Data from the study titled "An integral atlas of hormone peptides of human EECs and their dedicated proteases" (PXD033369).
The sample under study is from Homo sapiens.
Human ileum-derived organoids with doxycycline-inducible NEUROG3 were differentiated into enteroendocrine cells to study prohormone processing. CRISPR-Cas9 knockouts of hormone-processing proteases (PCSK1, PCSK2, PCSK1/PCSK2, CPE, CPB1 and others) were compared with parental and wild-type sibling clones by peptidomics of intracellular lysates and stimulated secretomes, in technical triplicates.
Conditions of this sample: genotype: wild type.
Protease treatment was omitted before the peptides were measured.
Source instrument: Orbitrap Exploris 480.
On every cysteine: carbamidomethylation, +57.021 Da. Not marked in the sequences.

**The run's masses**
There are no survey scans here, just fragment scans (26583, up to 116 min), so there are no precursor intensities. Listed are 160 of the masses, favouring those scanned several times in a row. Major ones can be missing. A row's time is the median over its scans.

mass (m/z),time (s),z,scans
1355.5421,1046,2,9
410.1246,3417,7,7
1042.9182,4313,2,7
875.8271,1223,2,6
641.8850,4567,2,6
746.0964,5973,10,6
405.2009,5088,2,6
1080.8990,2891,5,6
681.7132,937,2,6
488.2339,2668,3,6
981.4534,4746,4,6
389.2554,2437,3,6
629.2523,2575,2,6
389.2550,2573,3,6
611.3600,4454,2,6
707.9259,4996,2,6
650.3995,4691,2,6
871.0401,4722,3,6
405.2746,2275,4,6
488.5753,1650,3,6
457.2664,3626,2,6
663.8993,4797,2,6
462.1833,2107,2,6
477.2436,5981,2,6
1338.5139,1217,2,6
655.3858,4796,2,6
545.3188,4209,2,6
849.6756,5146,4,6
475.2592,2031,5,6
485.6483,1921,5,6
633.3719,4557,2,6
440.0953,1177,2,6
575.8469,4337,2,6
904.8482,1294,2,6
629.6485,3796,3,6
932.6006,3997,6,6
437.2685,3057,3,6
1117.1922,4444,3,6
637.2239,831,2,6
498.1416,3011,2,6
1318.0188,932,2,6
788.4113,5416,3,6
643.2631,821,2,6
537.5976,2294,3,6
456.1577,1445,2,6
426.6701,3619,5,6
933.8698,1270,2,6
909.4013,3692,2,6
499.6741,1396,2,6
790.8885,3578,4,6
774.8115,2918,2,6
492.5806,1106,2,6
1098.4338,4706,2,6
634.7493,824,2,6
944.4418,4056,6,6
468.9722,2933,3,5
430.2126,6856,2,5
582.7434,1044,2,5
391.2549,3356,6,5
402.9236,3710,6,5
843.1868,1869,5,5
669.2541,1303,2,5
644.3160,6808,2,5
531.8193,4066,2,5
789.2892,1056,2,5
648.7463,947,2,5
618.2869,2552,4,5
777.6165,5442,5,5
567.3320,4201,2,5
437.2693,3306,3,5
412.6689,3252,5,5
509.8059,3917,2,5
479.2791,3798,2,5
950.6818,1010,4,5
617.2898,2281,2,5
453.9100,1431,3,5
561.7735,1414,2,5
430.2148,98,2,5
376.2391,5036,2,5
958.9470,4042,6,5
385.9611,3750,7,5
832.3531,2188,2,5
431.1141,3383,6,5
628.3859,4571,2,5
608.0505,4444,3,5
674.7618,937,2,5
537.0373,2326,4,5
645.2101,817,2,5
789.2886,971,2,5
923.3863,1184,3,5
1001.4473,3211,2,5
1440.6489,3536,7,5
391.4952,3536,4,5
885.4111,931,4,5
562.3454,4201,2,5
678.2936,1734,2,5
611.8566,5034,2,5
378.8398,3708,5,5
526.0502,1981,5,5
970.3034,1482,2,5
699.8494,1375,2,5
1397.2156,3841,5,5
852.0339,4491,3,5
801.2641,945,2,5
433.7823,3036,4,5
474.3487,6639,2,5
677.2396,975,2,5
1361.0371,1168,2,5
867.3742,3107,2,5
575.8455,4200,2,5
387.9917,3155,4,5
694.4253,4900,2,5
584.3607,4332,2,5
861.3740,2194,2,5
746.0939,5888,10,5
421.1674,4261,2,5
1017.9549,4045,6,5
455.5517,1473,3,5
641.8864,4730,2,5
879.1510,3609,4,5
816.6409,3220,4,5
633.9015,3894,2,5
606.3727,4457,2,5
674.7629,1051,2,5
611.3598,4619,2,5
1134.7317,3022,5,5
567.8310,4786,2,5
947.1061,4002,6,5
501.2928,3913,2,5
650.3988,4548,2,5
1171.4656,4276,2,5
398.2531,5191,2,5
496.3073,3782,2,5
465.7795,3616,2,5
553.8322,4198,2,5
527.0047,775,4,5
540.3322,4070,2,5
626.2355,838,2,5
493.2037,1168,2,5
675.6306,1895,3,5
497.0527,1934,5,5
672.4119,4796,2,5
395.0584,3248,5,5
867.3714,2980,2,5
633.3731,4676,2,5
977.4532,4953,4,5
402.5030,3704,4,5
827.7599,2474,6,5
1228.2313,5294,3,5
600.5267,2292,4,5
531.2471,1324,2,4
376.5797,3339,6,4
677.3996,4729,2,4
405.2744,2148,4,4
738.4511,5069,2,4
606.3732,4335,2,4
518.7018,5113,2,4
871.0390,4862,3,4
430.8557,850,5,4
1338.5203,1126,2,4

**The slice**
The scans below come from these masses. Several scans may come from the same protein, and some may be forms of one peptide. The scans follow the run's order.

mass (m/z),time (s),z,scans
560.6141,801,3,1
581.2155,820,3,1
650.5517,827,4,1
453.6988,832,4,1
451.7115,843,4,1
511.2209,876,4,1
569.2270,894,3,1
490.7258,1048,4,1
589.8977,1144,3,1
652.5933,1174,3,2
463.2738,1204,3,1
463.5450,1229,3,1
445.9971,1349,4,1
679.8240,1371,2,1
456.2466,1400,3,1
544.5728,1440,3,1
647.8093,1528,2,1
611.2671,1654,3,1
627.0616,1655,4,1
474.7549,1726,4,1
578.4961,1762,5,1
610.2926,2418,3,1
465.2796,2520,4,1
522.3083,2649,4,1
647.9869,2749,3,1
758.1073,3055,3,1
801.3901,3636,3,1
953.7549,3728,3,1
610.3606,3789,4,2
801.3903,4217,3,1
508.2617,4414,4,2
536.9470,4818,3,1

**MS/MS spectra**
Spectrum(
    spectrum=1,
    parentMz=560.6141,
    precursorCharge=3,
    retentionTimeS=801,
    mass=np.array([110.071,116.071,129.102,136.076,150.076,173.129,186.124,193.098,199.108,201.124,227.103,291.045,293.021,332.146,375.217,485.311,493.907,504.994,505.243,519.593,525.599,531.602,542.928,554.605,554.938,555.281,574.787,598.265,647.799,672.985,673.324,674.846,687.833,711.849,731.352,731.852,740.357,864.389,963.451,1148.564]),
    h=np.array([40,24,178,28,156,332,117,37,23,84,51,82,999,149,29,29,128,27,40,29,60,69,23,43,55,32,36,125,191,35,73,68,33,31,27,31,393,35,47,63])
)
Assignments:
332.146: y3
598.265: y10 2+
647.799: y11 2+
711.849: y12 2+
740.357: y13 2+
493.907: y13 3+
531.602: y14 3+
201.124: b2
485.311: b5
674.846: b12 2+
731.352: y13-H2O 2+
173.129: a2
554.605: precursor-H2O 3+
554.938: precursor-NH3 3+
731.852: y13-H2O 2+ M+1
Ranked matches:
  SLGKVGTRCCTKPES	0.90
Protein: Albumin (ALB, P02769, Bos taurus), a common contaminant

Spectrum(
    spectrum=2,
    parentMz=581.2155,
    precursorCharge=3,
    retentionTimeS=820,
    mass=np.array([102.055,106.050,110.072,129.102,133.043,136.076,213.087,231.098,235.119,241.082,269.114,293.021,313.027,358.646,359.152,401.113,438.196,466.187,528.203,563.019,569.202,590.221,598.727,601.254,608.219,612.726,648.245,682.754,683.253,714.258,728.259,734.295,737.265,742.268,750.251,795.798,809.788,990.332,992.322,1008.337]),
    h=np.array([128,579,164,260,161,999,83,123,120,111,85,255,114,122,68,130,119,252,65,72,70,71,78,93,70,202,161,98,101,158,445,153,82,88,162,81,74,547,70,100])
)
Assignments:
106.050: y1
269.114: y2
734.295: y6
742.268: y12 2+
1008.337: b8
737.265: b12 2+
358.646: y6-H2O 2+
241.082: b2-H2O
401.113: b3-H2O
990.332: b8-H2O
612.726: b10-H2O 2+
648.245: b11-H2O 2+
728.259: b12-H2O 2+
809.788: b13-H2O 2+
102.055: a1
231.098: a2
213.087: int(DP)
235.119: int(PH)
466.187: int(PHAC)
110.072: immonium H
133.043: immonium C(cam)
136.076: immonium Y
Ranked matches:
  EECCAKDDPHACYS	0.90
Protein: Albumin (ALB, P02769, Bos taurus), a common contaminant

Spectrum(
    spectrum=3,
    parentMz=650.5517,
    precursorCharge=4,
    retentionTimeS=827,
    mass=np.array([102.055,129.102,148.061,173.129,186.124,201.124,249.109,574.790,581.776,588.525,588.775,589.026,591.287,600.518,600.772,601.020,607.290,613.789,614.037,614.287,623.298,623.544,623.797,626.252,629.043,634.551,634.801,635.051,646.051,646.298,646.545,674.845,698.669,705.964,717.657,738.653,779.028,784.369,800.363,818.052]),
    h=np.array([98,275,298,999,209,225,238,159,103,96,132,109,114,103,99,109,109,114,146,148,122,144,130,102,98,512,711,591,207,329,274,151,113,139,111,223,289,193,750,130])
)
Compared with scan 1, the neutral mass is about 919.36 Da heavier. Recurring here: that scan's b2 and b12 2+. Moved by the same mass, divided by the ion's charge: scan 1's y13 3+ to 800.363 (y20 3+ here).
Assignments:
148.061: y1
249.109: y2
626.252: y10 2+
738.653: y18 3+
800.363: y20 3+
600.518: y20 4+
201.124: b2
674.845: b12 2+
698.669: b18 3+
784.369: b20 3+
818.052: b21 3+
173.129: a2
634.551: precursor-CH4SO 4+
646.051: precursor-H2O 4+
646.298: precursor-NH3 4+
186.124: int(GK)
102.055: immonium E
600.772: y20 4+ M+1
601.020: y20 4+ M+2
634.801: precursor-CH4SO 4+ M+1
635.051: precursor-CH4SO 4+ M+2
646.545: precursor-NH3 4+ M+1
Ranked matches:
  SLGKVGTRCCTKPESERM[Oxidation]PCTE	0.90
Protein: Albumin (ALB, P02769, Bos taurus), a common contaminant

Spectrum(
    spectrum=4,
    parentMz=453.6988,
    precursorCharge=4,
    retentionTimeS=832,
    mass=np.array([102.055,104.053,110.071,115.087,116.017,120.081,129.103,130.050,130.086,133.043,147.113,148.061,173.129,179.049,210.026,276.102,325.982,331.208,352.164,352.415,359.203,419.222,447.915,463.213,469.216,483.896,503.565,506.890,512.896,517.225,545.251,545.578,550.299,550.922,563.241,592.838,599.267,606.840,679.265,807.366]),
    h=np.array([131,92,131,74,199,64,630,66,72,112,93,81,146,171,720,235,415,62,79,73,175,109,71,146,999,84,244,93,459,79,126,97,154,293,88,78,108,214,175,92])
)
Assignments:
179.049: y1
276.102: y2
563.241: y4
679.265: b5
807.366: b6
517.225: b8 2+
469.216: b11 3+
512.896: b12 3+
545.251: b13 3+
102.055: immonium E
104.053: immonium M
133.043: immonium C(cam)
Ranked matches:
  TRCCTKPESERMPC	0.99
Protein: Albumin (ALB, P02769, Bos taurus), a common contaminant

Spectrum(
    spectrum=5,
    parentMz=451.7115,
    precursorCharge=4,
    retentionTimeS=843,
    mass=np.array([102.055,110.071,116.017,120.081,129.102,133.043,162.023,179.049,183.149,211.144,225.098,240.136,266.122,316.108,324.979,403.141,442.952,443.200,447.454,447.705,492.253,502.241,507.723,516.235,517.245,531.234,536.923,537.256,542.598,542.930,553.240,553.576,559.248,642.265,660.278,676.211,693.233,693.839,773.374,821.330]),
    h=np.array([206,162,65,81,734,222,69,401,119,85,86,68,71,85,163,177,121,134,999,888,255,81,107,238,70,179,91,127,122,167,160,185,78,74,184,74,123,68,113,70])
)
Assignments:
179.049: y1
316.108: y2
403.141: y3
531.234: y4
266.122: y4 2+
660.278: y5
492.253: y8 2+
559.248: y13 3+
693.233: b5
821.330: b6
516.235: b8 2+
542.598: b13 3+
642.265: y5-H2O
240.136: b2-H2O
676.211: b5-NH3
507.723: b8-NH3 2+
447.454: precursor-NH3 4+
183.149: int(PL-CO)
211.144: int(PL)
225.098: int(SH)
102.055: immonium E
110.071: immonium H
133.043: immonium C(cam)
447.705: precursor-NH3 4+ M+1
542.930: b13 3+ M+1
Ranked matches:
  KECCDKPLLEKSHC	0.99
Protein: Albumin (ALB, P02769, Bos taurus), a common contaminant

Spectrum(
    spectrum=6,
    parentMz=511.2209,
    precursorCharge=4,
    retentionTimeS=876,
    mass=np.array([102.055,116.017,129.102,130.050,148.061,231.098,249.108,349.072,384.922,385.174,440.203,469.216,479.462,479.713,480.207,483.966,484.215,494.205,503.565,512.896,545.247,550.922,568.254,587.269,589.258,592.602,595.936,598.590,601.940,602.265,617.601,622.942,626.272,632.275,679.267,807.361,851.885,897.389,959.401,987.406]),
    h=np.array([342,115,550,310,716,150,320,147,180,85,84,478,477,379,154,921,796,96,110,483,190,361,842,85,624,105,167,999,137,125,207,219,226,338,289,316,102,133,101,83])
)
Against scan 4, this peptide measures about 230.09 Da heavier. Shared peaks include scan 4's b5, b6, b11 3+, b12 3+ and b13 3+.
Assignments:
148.061: y1
249.108: y2
679.267: b5
807.361: b6
469.216: b11 3+
512.896: b12 3+
545.247: b13 3+
897.389: b14 2+
598.590: b14 3+
632.275: b15 3+
130.050: y1-H2O
231.098: y2-H2O
102.055: immonium E
Ranked matches:
  TRCCTKPESERMPCTE	0.90
Protein: Albumin (ALB, P02769, Bos taurus), a common contaminant

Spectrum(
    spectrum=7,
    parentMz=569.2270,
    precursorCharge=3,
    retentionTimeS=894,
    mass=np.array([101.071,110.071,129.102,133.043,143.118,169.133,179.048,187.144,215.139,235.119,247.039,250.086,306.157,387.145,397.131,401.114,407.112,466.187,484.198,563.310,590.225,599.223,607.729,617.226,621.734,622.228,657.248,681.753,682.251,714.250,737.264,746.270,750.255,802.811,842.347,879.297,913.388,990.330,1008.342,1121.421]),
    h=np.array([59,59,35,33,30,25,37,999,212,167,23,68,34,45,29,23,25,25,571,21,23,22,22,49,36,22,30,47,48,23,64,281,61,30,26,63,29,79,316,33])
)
Assignments:
179.048: y1
250.086: y2
387.145: y3
484.198: y4
599.223: y5
714.250: y6
842.347: y7
913.388: y8
617.226: y10 2+
681.753: y11 2+
746.270: y12 2+
802.811: y13 2+
215.139: b2
466.187: y4-H2O
737.264: y12-H2O 2+
187.144: a2
235.119: int(PH)
306.157: int(PHA)
110.071: immonium H
133.043: immonium C(cam)
682.251: y11 2+ M+1
Ranked matches:
  TLEECCAKDDPHAC	0.99
Protein: Albumin (ALB, P02769, Bos taurus), a common contaminant

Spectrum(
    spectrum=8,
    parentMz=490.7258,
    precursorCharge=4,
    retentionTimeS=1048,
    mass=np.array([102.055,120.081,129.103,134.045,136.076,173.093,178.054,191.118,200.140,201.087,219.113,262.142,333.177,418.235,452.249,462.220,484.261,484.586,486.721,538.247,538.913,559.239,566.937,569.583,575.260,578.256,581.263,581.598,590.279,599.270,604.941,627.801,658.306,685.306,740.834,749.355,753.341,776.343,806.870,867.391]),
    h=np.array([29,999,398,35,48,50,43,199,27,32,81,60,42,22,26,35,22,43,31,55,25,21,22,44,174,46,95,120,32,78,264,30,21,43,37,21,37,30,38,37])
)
Assignments:
134.045: y1
262.142: y2
333.177: y3
462.220: y4
590.279: y5
753.341: y6
867.391: y7
578.256: y9 2+
685.306: y11 2+
749.355: y12 2+
806.870: y13 2+
538.247: y13 3+
581.263: y14 3+
604.941: y15 3+
219.113: b2
740.834: b12-H2O 2+
191.118: a2
173.093: int(AE-CO)
200.140: int(AK)
201.087: int(AE)
102.055: immonium E
120.081: immonium F
136.076: immonium Y
581.598: y14 3+ M+1
Ranked matches:
  FAEDKDVCKNYQEAKD	0.99
Protein: Albumin (ALB, P02769, Bos taurus), a common contaminant

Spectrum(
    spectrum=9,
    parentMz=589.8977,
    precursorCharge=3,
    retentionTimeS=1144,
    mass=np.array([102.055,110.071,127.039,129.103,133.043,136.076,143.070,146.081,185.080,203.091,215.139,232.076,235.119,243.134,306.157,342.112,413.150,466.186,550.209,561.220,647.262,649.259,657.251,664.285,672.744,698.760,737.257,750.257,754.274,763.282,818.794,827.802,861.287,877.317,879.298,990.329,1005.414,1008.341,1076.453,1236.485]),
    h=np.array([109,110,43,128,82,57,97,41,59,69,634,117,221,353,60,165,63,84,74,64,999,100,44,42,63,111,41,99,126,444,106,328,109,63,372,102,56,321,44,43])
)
Assignments:
342.112: y2
413.150: y3
550.209: y4
647.262: y5
877.317: y7
1005.414: y8
1076.453: y9
1236.485: y10
698.760: y11 2+
827.802: y13 2+
243.134: b2
763.282: b6
561.220: b9 2+
754.274: y12-H2O 2+
818.794: y13-H2O 2+
215.139: a2
232.076: int(CA)
235.119: int(PH)
306.157: int(PHA)
466.186: int(PHAC)
102.055: immonium E
110.071: immonium H
133.043: immonium C(cam)
136.076: immonium Y
Ranked matches:
  LEECCAKDDPHACY	0.99
Protein: Albumin (ALB, P02769, Bos taurus), a common contaminant

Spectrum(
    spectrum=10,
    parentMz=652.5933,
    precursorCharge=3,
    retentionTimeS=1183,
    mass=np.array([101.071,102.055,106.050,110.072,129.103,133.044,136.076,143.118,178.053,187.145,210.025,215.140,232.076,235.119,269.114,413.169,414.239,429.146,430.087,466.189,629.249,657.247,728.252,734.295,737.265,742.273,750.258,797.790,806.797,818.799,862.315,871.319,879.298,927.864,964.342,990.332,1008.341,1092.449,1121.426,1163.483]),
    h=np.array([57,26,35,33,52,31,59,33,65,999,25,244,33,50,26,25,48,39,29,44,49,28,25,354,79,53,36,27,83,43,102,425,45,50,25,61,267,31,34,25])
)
Against scan 2, the neutral mass is about 214.13 Da heavier. Shared peaks include scan 2's y1, y2, y6 and y12 2+.
Assignments:
106.050: y1
269.114: y2
429.146: y3
734.295: y6
964.342: y8
1092.449: y9
1163.483: y10
742.273: y12 2+
806.797: y13 2+
871.319: y14 2+
927.864: y15 2+
215.140: b2
797.790: y13-H2O 2+
862.315: y14-H2O 2+
187.145: a2
232.076: int(CA)
235.119: int(PH)
466.189: int(PHAC)
629.249: int(PHACY)
102.055: immonium E
110.072: immonium H
133.044: immonium C(cam)
136.076: immonium Y
Ranked matches:
  TLEECCAKDDPHACYS	0.99
Protein: Albumin (ALB, P02769, Bos taurus), a common contaminant

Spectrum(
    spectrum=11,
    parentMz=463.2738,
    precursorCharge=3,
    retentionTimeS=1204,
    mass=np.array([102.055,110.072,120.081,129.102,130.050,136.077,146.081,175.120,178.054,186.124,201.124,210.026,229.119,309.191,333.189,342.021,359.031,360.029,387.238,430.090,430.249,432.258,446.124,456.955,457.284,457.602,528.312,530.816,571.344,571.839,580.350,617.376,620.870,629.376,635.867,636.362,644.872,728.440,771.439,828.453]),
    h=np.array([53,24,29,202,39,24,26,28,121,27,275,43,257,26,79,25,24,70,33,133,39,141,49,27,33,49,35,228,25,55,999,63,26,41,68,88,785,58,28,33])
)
Assignments:
175.120: y1
333.189: y3
432.258: y4
617.376: y6
309.191: y6 2+
530.816: y10 2+
580.350: y11 2+
387.238: y11 3+
644.872: y12 2+
430.249: y12 3+
229.119: b2
771.439: b7
828.453: b8
528.312: b10 2+
571.344: y11-H2O 2+
571.839: y11-NH3 2+
635.867: y12-H2O 2+
636.362: y12-NH3 2+
201.124: a2
457.602: precursor-NH3 3+
186.124: int(GK)
102.055: immonium E
Ranked matches:
  VEVSRSLGKVGTR	0.99
Protein: Albumin (ALB, P02769, Bos taurus), a common contaminant

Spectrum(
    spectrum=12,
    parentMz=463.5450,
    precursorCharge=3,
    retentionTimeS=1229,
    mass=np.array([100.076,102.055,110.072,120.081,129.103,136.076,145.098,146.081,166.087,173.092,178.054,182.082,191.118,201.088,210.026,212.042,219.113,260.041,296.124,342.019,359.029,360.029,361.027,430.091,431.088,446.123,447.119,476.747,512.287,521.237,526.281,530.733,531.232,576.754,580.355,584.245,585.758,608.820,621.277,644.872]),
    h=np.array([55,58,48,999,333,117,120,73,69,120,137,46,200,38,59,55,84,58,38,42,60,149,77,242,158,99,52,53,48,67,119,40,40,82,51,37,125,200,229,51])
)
Relative to scan 8, this peptide measures about 571.26 Da lighter. Shared peaks include that scan's b2. Shifted by that mass, divided by the ion's charge: that scan's y6 to 182.082 (y1 here), y7 to 296.124 (y2 here), y13 2+ to 521.237 (y8 2+ here).
Assignments:
182.082: y1
296.124: y2
584.245: y4
521.237: y8 2+
585.758: y9 2+
621.277: y10 2+
219.113: b2
576.754: y9-H2O 2+
191.118: a2
173.092: int(AE-CO)
201.088: int(AE)
102.055: immonium E
120.081: immonium F
136.076: immonium Y
Ranked matches:
  FAEDKDVCKNY	0.99
Protein: Albumin (ALB, P02769, Bos taurus), a common contaminant

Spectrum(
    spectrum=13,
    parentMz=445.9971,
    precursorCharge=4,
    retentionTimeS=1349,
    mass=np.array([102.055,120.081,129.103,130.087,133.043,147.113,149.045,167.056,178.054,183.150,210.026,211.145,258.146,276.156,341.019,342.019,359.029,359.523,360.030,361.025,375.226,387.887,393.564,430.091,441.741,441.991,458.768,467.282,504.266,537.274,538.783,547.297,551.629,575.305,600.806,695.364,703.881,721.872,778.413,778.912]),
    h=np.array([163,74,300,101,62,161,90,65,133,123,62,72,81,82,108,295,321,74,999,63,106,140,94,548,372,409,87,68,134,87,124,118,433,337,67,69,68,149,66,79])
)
Assignments:
147.113: y1
276.156: y2
375.226: y3
504.266: y4
575.305: y5
600.806: y10 2+
721.872: y12 2+
778.413: y13 2+
551.629: y14 3+
467.282: b8 2+
547.297: b9 2+
703.881: b12 2+
129.103: y1-H2O
130.087: y1-NH3
258.146: y2-H2O
458.768: b8-NH3 2+
538.783: b9-NH3 2+
695.364: b12-NH3 2+
441.741: precursor-NH3 4+
102.055: immonium E
133.043: immonium C(cam)
441.991: precursor-NH3 4+ M+1
778.912: y13 2+ M+1
Ranked matches:
  KPLLEKSHCIAEVEK	0.99
Protein: Albumin (ALB, P02769, Bos taurus), a common contaminant

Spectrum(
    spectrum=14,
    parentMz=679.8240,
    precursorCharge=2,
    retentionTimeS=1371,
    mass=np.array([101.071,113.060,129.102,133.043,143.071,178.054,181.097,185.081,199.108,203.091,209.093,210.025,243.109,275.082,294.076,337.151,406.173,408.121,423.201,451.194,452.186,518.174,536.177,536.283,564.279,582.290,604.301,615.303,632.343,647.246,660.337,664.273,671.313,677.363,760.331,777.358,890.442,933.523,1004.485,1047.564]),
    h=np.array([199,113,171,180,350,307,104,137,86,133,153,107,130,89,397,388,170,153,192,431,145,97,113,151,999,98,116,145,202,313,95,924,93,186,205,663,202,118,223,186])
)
Assignments:
294.076: y2
408.121: y3
536.177: y4
664.273: y5
777.358: y6
890.442: y7
1004.485: y8
615.303: y10 2+
582.290: b5
647.246: y5-NH3
760.331: y6-NH3
209.093: b2-H2O
337.151: b3-H2O
451.194: b4-H2O
564.279: b5-H2O
677.363: b6-H2O
933.523: b8-H2O
1047.564: b9-H2O
604.301: b10-H2O 2+
199.108: a2
671.313: precursor-NH3 2+
243.109: int(QN)
275.082: int(NC)
101.071: immonium Q
133.043: immonium C(cam)
Ranked matches:
  EPQNLIKQNCD	0.99
Protein: Albumin (ALB, P02769, Bos taurus), a common contaminant

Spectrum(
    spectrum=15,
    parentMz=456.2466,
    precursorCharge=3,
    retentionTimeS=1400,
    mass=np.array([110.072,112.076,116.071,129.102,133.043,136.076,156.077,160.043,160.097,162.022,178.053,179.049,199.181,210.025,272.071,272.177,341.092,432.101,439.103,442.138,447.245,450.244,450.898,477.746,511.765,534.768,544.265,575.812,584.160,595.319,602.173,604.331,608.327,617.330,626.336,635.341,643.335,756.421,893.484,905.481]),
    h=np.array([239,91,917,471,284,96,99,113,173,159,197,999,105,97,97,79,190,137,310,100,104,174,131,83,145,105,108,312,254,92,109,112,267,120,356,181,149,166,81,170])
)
Assignments:
116.071: y1
544.265: b4
643.335: b5
756.421: b6
893.484: b7
447.245: b7 2+
511.765: b8 2+
575.812: b9 2+
626.336: b10 2+
617.330: b10-H2O 2+
450.244: precursor-H2O 3+
110.072: immonium H
133.043: immonium C(cam)
Ranked matches:
  NRLCVLHEKTP	0.99
Protein: Albumin (ALB, P02769, Bos taurus), a common contaminant

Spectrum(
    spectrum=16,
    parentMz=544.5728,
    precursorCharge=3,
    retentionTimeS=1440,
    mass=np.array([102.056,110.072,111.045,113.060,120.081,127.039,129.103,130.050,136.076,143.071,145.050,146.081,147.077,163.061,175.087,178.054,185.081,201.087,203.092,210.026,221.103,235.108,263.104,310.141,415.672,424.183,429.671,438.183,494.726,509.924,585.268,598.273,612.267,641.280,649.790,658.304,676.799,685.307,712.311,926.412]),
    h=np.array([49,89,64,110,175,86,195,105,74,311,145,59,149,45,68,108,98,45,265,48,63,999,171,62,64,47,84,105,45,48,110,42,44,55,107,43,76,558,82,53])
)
Assignments:
147.077: y1
310.141: y2
424.183: y3
712.311: y5
926.412: y7
585.268: y9 2+
649.790: y10 2+
685.307: y11 2+
263.104: b2
130.050: y1-NH3
641.280: y10-NH3 2+
676.799: y11-NH3 2+
235.108: a2
201.087: int(AE)
102.056: immonium E
120.081: immonium F
136.076: immonium Y
Ranked matches:
  DFAEDKDVCKNYQ	0.99
Protein: Albumin (ALB, P02769, Bos taurus), a common contaminant

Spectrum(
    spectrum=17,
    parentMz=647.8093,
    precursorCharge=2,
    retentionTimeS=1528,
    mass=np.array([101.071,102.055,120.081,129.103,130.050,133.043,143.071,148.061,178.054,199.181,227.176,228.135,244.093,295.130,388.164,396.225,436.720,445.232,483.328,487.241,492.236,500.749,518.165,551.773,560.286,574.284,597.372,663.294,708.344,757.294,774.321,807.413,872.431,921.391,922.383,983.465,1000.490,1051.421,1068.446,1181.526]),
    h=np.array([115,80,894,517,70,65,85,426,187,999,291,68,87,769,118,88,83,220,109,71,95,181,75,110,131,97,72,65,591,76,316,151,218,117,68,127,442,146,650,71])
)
Assignments:
148.061: y1
295.130: y2
1068.446: y8
1181.526: y9
227.176: b2
483.328: b4
597.372: b5
872.431: b7
436.720: b7 2+
1000.490: b8
500.749: b8 2+
574.284: b9 2+
130.050: y1-H2O
1051.421: y8-NH3
983.465: b8-NH3
492.236: b8-NH3 2+
199.181: a2
244.093: int(DQ)
518.165: int(QNCD)
101.071: immonium Q
102.055: immonium E
120.081: immonium F
133.043: immonium C(cam)
Ranked matches:
  LIKQNCDQFE	0.99
Protein: Albumin (ALB, P02769, Bos taurus), a common contaminant

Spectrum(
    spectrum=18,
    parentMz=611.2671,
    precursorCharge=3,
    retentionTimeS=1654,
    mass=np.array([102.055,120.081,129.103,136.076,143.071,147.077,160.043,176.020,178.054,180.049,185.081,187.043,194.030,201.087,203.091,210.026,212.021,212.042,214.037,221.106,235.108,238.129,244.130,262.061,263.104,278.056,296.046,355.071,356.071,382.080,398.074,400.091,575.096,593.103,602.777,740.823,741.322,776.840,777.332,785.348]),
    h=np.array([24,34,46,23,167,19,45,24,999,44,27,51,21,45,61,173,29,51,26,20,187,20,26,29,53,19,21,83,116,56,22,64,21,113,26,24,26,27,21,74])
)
Assignments:
785.348: y13 2+
263.104: b2
201.087: y2-H2O
740.823: y12-H2O 2+
741.322: y12-NH3 2+
776.840: y13-NH3 2+
235.108: a2
102.055: immonium E
120.081: immonium F
136.076: immonium Y
Ranked matches:
  DFAEDKDVCKNYQEA	0.60
Protein: Albumin (ALB, P02769, Bos taurus), a common contaminant, if the peptide is right

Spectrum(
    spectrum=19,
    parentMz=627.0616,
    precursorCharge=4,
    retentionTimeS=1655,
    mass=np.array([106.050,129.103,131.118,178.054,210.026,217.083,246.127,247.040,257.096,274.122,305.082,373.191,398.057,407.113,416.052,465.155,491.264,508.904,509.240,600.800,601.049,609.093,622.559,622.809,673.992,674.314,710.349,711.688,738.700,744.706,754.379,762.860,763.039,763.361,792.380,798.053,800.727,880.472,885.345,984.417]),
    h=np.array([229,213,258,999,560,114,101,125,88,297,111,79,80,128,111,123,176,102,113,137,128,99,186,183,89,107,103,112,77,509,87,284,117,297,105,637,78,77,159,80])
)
Assignments:
106.050: y1
885.345: y7
984.417: y8
762.860: y13 2+
508.904: y13 3+
673.992: y17 3+
711.688: y18 3+
744.706: y19 3+
798.053: y20 3+
274.122: b2
373.191: b3
880.472: b7
491.264: b8 2+
800.727: b20 3+
217.083: y2-H2O
246.127: a2
622.559: precursor-H2O 4+
622.809: precursor-NH3 4+
509.240: y13 3+ M+1
763.361: y13 2+ M+1
Ranked matches:
  LCVLHEKTPVSEKVTKCCTES	0.90
Protein: Albumin (ALB, P02769, Bos taurus), a common contaminant

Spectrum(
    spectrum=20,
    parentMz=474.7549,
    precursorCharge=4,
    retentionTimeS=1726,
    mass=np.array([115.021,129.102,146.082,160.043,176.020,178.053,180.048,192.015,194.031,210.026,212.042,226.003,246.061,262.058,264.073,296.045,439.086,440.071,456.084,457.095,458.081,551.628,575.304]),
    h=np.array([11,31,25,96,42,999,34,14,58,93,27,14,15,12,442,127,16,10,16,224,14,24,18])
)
Assignments:
575.304: y5
551.628: y14 3+
129.102: y1-H2O
Ranked matches:
  DKPLLEKSHCIAEVEK	0.60
Protein: Albumin (ALB, P02769, Bos taurus), a common contaminant, if the peptide is right

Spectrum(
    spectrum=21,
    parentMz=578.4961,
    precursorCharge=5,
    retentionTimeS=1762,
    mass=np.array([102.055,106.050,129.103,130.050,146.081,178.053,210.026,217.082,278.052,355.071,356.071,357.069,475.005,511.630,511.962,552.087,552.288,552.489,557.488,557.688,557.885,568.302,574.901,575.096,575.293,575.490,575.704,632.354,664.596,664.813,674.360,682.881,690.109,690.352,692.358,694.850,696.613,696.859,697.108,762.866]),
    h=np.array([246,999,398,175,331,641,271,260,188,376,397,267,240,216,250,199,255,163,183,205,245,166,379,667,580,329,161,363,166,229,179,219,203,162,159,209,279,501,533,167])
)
Compared with scan 19, the neutral mass is about 383.23 Da heavier. Recurring here: that scan's y1 and y13 2+. Moved by the same mass, divided by the ion's charge: that scan's b8 2+ to 682.881 (b11 2+ here).
Assignments:
106.050: y1
762.866: y13 2+
568.302: b9 2+
632.354: b10 2+
682.881: b11 2+
217.082: y2-H2O
674.360: b11-NH3 2+
574.901: precursor-H2O 5+
575.096: precursor-NH3 5+
102.055: immonium E
575.293: precursor-NH3 5+ M+1
575.490: precursor-NH3 5+ M+2
Ranked matches:
  LNRLCVLHEKTPVSEKVTKCCTES	0.60
Protein: Albumin (ALB, P02769, Bos taurus), a common contaminant, if the peptide is right

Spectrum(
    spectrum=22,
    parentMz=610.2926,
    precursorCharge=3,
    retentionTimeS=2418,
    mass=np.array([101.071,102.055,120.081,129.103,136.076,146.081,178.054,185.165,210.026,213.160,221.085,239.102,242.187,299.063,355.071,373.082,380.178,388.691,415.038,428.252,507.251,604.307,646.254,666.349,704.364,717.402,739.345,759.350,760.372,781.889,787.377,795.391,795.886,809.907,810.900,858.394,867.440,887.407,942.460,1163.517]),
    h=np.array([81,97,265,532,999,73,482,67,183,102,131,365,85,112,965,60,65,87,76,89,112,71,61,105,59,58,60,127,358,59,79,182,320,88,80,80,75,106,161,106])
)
Assignments:
239.102: y2
666.349: y6
795.391: y7
942.460: y8
858.394: y14 2+
242.187: b2
759.350: b6
380.178: b6 2+
887.407: b7
1163.517: b9
795.886: b13 2+
787.377: b13-NH3 2+
428.252: int(EKLG)
101.071: immonium Q
102.055: immonium E
120.081: immonium F
136.076: immonium Y
Ranked matches:
  IKQNCDQFEKLGEYG	0.99
Protein: Albumin (ALB, P02769, Bos taurus), a common contaminant

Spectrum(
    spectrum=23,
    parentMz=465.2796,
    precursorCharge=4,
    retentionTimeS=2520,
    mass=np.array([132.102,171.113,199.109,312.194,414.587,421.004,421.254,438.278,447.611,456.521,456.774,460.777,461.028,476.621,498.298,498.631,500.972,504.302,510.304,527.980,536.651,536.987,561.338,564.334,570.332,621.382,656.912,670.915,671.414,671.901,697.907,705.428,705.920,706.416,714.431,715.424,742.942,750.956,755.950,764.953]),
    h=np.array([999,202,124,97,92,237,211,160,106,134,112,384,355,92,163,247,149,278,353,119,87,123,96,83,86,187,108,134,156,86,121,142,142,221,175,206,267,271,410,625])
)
Assignments:
132.102: y1
621.382: b10 2+
414.587: b10 3+
670.915: b11 2+
447.611: b11 3+
714.431: b12 2+
476.621: b12 3+
764.953: b13 2+
510.304: b13 3+
312.194: y3-H2O
705.428: b12-H2O 2+
705.920: b12-NH3 2+
755.950: b13-H2O 2+
460.777: precursor-H2O 4+
461.028: precursor-NH3 4+
171.113: int(TP-CO)
199.109: int(TP)
671.414: b11 2+ M+1
706.416: b12-NH3 2+ M+1
Ranked matches:
  IVRYTRKVPQVSTPTL	0.90
Protein: Albumin (ALB, P02769, Bos taurus), a common contaminant

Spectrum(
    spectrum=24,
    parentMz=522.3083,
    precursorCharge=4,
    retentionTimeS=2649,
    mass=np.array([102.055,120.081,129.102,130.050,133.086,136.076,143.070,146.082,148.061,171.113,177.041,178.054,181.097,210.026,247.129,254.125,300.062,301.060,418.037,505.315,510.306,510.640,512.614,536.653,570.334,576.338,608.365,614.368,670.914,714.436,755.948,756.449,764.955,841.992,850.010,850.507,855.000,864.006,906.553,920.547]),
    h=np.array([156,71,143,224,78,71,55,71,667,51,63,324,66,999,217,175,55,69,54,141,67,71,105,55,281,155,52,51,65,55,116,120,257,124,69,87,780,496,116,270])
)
Against scan 23, this peptide measures about 228.11 Da heavier. The peaks in common include scan 23's b11 2+, b12 2+, b13 2+ and b13 3+.
Assignments:
148.061: y1
247.129: y2
670.914: b11 2+
714.436: b12 2+
764.955: b13 2+
510.306: b13 3+
864.006: b15 2+
576.338: b15 3+
920.547: b16 2+
130.050: y1-H2O
755.948: b13-H2O 2+
855.000: b15-H2O 2+
102.055: immonium E
136.076: immonium Y
510.640: b13 3+ M+1
756.449: b13-H2O 2+ M+1
Ranked matches:
  IVRYTRKVPQVSTPTLVE	0.90
Protein: Albumin (ALB, P02769, Bos taurus), a common contaminant

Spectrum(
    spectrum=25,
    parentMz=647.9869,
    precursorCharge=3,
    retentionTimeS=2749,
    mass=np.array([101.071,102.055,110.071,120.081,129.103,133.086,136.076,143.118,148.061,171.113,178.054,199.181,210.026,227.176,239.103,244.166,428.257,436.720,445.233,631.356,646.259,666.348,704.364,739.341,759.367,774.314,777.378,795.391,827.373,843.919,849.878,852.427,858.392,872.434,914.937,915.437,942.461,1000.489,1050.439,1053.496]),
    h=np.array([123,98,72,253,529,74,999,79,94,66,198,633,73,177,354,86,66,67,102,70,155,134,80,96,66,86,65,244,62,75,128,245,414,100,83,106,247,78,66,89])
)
Compared with scan 22, the neutral mass is about 113.08 Da heavier. Shared peaks include that scan's y2, y6, y7, y8 and y14 2+. Moved by the same mass, divided by the ion's charge: scan 22's b6 to 872.434 (b7 here), b6 2+ to 436.720 (b7 2+ here), b7 to 1000.489 (b8 here), b13 2+ to 852.427 (b14 2+ here).
Assignments:
239.103: y2
666.348: y6
795.391: y7
942.461: y8
858.392: y14 2+
914.937: y15 2+
227.176: b2
872.434: b7
436.720: b7 2+
1000.489: b8
852.427: b14 2+
777.378: y7-H2O
1053.496: y9-NH3
849.878: y14-NH3 2+
843.919: b14-NH3 2+
199.181: a2
143.118: int(LG-CO)
171.113: int(LG)
101.071: immonium Q
102.055: immonium E
120.081: immonium F
136.076: immonium Y
915.437: y15 2+ M+1
Ranked matches:
  LIKQNCDQFEKLGEYG	0.90
Protein: Albumin (ALB, P02769, Bos taurus), a common contaminant

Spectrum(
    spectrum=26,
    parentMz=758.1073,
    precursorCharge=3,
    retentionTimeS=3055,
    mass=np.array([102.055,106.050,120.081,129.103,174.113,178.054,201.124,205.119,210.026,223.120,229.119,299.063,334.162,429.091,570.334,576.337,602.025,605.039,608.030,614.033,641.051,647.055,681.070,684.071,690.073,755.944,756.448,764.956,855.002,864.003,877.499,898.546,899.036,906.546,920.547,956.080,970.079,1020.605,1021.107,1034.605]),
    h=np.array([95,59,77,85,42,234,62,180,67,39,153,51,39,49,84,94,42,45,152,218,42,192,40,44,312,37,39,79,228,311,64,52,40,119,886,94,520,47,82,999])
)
Compared with scan 24, this peptide measures about 186.10 Da heavier. Recurring here: scan 24's b13 2+, b15 2+ and b16 2+. Shifted by that mass: that scan's y1 to 334.162 (y3 here).
Assignments:
106.050: y1
205.119: y2
334.162: y3
764.956: b13 2+
864.003: b15 2+
920.547: b16 2+
970.079: b17 2+
1034.605: b18 2+
755.944: b13-H2O 2+
855.002: b15-H2O 2+
201.124: int(VE-CO)
229.119: int(VE)
102.055: immonium E
756.448: b13-H2O 2+ M+1
Ranked matches:
  IVRYTRKVPQVSTPTLVEVS	0.90
Protein: Albumin (ALB, P02769, Bos taurus), a common contaminant

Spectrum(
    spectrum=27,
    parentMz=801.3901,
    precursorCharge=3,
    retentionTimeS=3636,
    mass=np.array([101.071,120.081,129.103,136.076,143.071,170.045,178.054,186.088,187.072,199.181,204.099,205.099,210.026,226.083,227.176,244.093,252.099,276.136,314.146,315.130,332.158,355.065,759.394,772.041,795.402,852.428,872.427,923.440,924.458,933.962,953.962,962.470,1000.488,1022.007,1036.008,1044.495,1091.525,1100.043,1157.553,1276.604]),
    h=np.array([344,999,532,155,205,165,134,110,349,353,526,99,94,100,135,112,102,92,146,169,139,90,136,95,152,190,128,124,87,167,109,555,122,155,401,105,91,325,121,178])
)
Against scan 25, this peptide measures about 460.21 Da heavier. The peaks in common include that scan's b2, b7, b8 and b14 2+.
Assignments:
204.099: y2
332.158: y3
227.176: b2
872.427: b7
1000.488: b8
1276.604: b10
759.394: b12 2+
852.428: b14 2+
933.962: b15 2+
962.470: b16 2+
1036.008: b17 2+
1100.043: b18 2+
186.088: y2-H2O
187.072: y2-NH3
314.146: y3-H2O
315.130: y3-NH3
953.962: b16-NH3 2+
1091.525: b18-NH3 2+
199.181: a2
205.099: int(GF)
244.093: int(DQ)
276.136: int(QF)
101.071: immonium Q
120.081: immonium F
136.076: immonium Y
Ranked matches:
  LIKQNCDQFEKLGEYGFQNA	0.99
Protein: Albumin (ALB, P02769, Bos taurus), a common contaminant

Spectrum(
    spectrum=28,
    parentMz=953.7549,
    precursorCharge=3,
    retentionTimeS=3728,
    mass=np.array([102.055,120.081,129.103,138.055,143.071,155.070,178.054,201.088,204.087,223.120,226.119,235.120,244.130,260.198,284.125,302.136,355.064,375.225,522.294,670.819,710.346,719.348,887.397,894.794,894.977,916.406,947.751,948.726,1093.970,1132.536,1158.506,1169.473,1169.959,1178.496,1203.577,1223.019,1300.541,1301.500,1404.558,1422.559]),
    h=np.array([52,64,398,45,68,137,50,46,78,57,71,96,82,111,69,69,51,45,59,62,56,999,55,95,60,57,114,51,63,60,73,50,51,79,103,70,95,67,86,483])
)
Assignments:
260.198: y2
375.225: y3
522.294: y4
1132.536: y9
1203.577: y10
670.819: y11 2+
719.348: y12 2+
1093.970: y18 2+
1158.506: y19 2+
1223.019: y20 2+
201.088: b2
302.136: b3
1422.559: b12
1169.473: b20 2+
1300.541: b22 2+
710.346: y12-H2O 2+
284.125: b3-H2O
1404.558: b12-H2O
102.055: a1
947.751: precursor-H2O 3+
235.120: int(PH)
244.130: int(KD)
120.081: immonium F
Ranked matches:
  EATLEECCAKDDPHACYSTVFDKL	0.99
Protein: Albumin (ALB, P02769, Bos taurus), a common contaminant

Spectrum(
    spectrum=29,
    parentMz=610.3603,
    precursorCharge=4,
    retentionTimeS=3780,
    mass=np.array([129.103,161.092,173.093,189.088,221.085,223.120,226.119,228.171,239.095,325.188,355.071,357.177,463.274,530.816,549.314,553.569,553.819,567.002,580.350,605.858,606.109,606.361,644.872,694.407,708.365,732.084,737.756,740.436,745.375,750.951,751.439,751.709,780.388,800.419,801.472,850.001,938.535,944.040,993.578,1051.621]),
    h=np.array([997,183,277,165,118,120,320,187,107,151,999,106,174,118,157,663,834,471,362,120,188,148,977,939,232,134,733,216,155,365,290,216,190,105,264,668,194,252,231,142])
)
Against scan 11, the neutral mass is about 1050.61 Da heavier. Recurring here: scan 11's y10 2+, y11 2+ and y12 2+.
Assignments:
530.816: y10 2+
580.350: y11 2+
644.872: y12 2+
694.407: y13 2+
463.274: y13 3+
750.951: y14 2+
801.472: y15 2+
850.001: y16 2+
567.002: y16 3+
944.040: y18 2+
993.578: y19 2+
737.756: y21 3+
553.569: y21 4+
228.171: b2
740.436: b7
938.535: b9
1051.621: b10
605.858: precursor-H2O 4+
606.109: precursor-NH3 4+
161.092: int(ST-CO)
189.088: int(ST)
226.119: int(PQ)
325.188: int(VPQ)
553.819: y21 4+ M+1
606.361: precursor-NH3 4+ M+1
Ranked matches:
  KVPQVSTPTLVEVSRSLGKVGTR	0.90
Protein: Albumin (ALB, P02769, Bos taurus), a common contaminant

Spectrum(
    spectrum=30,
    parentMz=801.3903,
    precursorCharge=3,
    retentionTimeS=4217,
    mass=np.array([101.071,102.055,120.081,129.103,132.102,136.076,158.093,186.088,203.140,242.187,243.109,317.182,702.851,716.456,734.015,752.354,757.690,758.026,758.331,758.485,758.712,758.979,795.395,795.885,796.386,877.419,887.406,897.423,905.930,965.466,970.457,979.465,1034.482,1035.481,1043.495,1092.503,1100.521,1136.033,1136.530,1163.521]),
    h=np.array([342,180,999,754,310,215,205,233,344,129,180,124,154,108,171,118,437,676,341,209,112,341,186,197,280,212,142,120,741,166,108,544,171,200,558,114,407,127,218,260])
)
Against scan 22, the neutral mass is about 573.29 Da heavier. Recurring here: that scan's b2, b7, b9 and b13 2+.
Assignments:
132.102: y1
203.140: y2
317.182: y3
242.187: b2
887.406: b7
1034.482: b8
1163.521: b9
702.851: b11 2+
795.885: b13 2+
877.419: b14 2+
905.930: b15 2+
979.465: b16 2+
1043.495: b17 2+
1100.521: b18 2+
1136.033: b19 2+
1136.530: y19-NH3 2+
897.423: b15-NH3 2+
970.457: b16-H2O 2+
158.093: int(NA-CO)
186.088: int(NA)
243.109: int(QN)
101.071: immonium Q
102.055: immonium E
120.081: immonium F
136.076: immonium Y
796.386: b13 2+ M+1
1035.481: b8 M+1
Ranked matches:
  IKQNCDQFEKLGEYGFQNAL	0.99
Protein: Albumin (ALB, P02769, Bos taurus), a common contaminant

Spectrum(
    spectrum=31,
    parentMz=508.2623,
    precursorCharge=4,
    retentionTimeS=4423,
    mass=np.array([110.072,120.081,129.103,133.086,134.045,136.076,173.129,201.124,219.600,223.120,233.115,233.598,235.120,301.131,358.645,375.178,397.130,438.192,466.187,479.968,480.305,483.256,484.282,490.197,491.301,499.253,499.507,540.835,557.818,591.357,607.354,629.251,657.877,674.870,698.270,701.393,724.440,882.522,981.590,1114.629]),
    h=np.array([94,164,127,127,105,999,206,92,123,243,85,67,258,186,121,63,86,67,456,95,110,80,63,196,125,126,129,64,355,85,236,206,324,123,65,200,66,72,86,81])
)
Assignments:
134.045: y1
233.115: y2
483.256: y4
724.440: y6
484.282: y8 2+
1114.629: y9
557.818: y9 2+
607.354: y10 2+
657.877: y11 2+
701.393: y12 2+
235.120: b2
466.187: b4
233.598: b4 2+
629.251: b5
358.645: b6 2+
698.270: b6-H2O
438.192: a4
173.129: int(TV-CO)
201.124: int(TV)
110.072: immonium H
120.081: immonium F
136.076: immonium Y
Ranked matches:
  PHACYSTVFDKLKHLVD	0.99
Protein: Albumin (ALB, P02769, Bos taurus), a common contaminant

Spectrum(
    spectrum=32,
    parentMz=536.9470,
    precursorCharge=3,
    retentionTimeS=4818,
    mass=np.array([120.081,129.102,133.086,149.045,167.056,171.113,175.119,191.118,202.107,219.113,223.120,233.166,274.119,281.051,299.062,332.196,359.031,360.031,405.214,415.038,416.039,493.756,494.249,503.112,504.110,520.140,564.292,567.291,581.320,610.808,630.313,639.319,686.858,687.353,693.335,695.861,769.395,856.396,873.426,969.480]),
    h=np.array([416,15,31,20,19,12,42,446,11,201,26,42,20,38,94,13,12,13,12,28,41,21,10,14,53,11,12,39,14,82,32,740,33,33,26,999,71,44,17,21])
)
Assignments:
175.119: y1
581.320: y4
873.426: y6
493.756: y7 2+
567.291: y8 2+
610.808: y9 2+
639.319: y10 2+
695.861: y11 2+
769.395: y12 2+
219.113: b2
332.196: b3
564.292: y4-NH3
693.335: y5-NH3
856.396: y6-NH3
969.480: y7-NH3
630.313: y10-H2O 2+
686.858: y11-H2O 2+
687.353: y11-NH3 2+
191.118: a2
171.113: int(LG)
405.214: int(FLGS)
120.081: immonium F
Ranked matches:
  AFLGSFLYEYSRR	0.99
Protein: Albumin (ALB, P02769, Bos taurus), a common contaminant

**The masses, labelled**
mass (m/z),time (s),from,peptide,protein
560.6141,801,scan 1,SLGKVGTRCCTKPES,"ALB of Bos taurus, a contaminant"
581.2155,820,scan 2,EECCAKDDPHACYS,"ALB of Bos taurus, a contaminant"
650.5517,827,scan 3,SLGKVGTRCCTKPESERM[Oxidation]PCTE,"ALB of Bos taurus, a contaminant"
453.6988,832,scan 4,TRCCTKPESERMPC,"ALB of Bos taurus, a contaminant"
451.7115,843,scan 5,KECCDKPLLEKSHC,"ALB of Bos taurus, a contaminant"
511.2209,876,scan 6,TRCCTKPESERMPCTE,"ALB of Bos taurus, a contaminant"
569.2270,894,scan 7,TLEECCAKDDPHAC,"ALB of Bos taurus, a contaminant"
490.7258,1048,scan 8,FAEDKDVCKNYQEAKD,"ALB of Bos taurus, a contaminant"
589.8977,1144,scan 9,LEECCAKDDPHACY,"ALB of Bos taurus, a contaminant"
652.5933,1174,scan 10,TLEECCAKDDPHACYS,"ALB of Bos taurus, a contaminant"
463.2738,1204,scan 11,VEVSRSLGKVGTR,"ALB of Bos taurus, a contaminant"
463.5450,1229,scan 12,FAEDKDVCKNY,"ALB of Bos taurus, a contaminant"
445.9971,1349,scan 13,KPLLEKSHCIAEVEK,"ALB of Bos taurus, a contaminant"
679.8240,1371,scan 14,EPQNLIKQNCD,"ALB of Bos taurus, a contaminant"
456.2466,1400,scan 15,NRLCVLHEKTP,"ALB of Bos taurus, a contaminant"
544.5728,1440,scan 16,DFAEDKDVCKNYQ,"ALB of Bos taurus, a contaminant"
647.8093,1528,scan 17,LIKQNCDQFE,"ALB of Bos taurus, a contaminant"
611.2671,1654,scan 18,DFAEDKDVCKNYQEA (uncertain),"ALB of Bos taurus, a contaminant, if the peptide is right"
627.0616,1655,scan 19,LCVLHEKTPVSEKVTKCCTES,"ALB of Bos taurus, a contaminant"
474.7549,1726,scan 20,DKPLLEKSHCIAEVEK (uncertain),"ALB of Bos taurus, a contaminant, if the peptide is right"
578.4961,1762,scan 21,LNRLCVLHEKTPVSEKVTKCCTES (uncertain),"ALB of Bos taurus, a contaminant, if the peptide is right"
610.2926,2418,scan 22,IKQNCDQFEKLGEYG,"ALB of Bos taurus, a contaminant"
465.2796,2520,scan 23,IVRYTRKVPQVSTPTL,"ALB of Bos taurus, a contaminant"
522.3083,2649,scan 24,IVRYTRKVPQVSTPTLVE,"ALB of Bos taurus, a contaminant"
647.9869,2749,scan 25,LIKQNCDQFEKLGEYG,"ALB of Bos taurus, a contaminant"
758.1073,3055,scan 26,IVRYTRKVPQVSTPTLVEVS,"ALB of Bos taurus, a contaminant"
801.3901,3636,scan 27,LIKQNCDQFEKLGEYGFQNA,"ALB of Bos taurus, a contaminant"
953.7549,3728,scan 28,EATLEECCAKDDPHACYSTVFDKL,"ALB of Bos taurus, a contaminant"
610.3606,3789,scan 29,KVPQVSTPTLVEVSRSLGKVGTR,"ALB of Bos taurus, a contaminant"
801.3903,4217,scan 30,IKQNCDQFEKLGEYGFQNAL,"ALB of Bos taurus, a contaminant"
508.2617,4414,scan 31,PHACYSTVFDKLKHLVD,"ALB of Bos taurus, a contaminant"
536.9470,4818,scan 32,AFLGSFLYEYSRR,"ALB of Bos taurus, a contaminant"

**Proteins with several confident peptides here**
- Scans 1, 2, 3, 4, 5, 6, 7, 8, 9, 10, 11, 12, 13, 14, 15, 16, 17, 19, 22, 23, 24, 25, 26, 27, 28, 29, 30, 31 and 32: 29 peptides of Albumin (ALB, P02769, Bos taurus), a common contaminant. These scans cover residues 299-318, 331-360, 377-473 and 481-503 of its 607 residues. Scans 18, 20 and 21 may belong here too.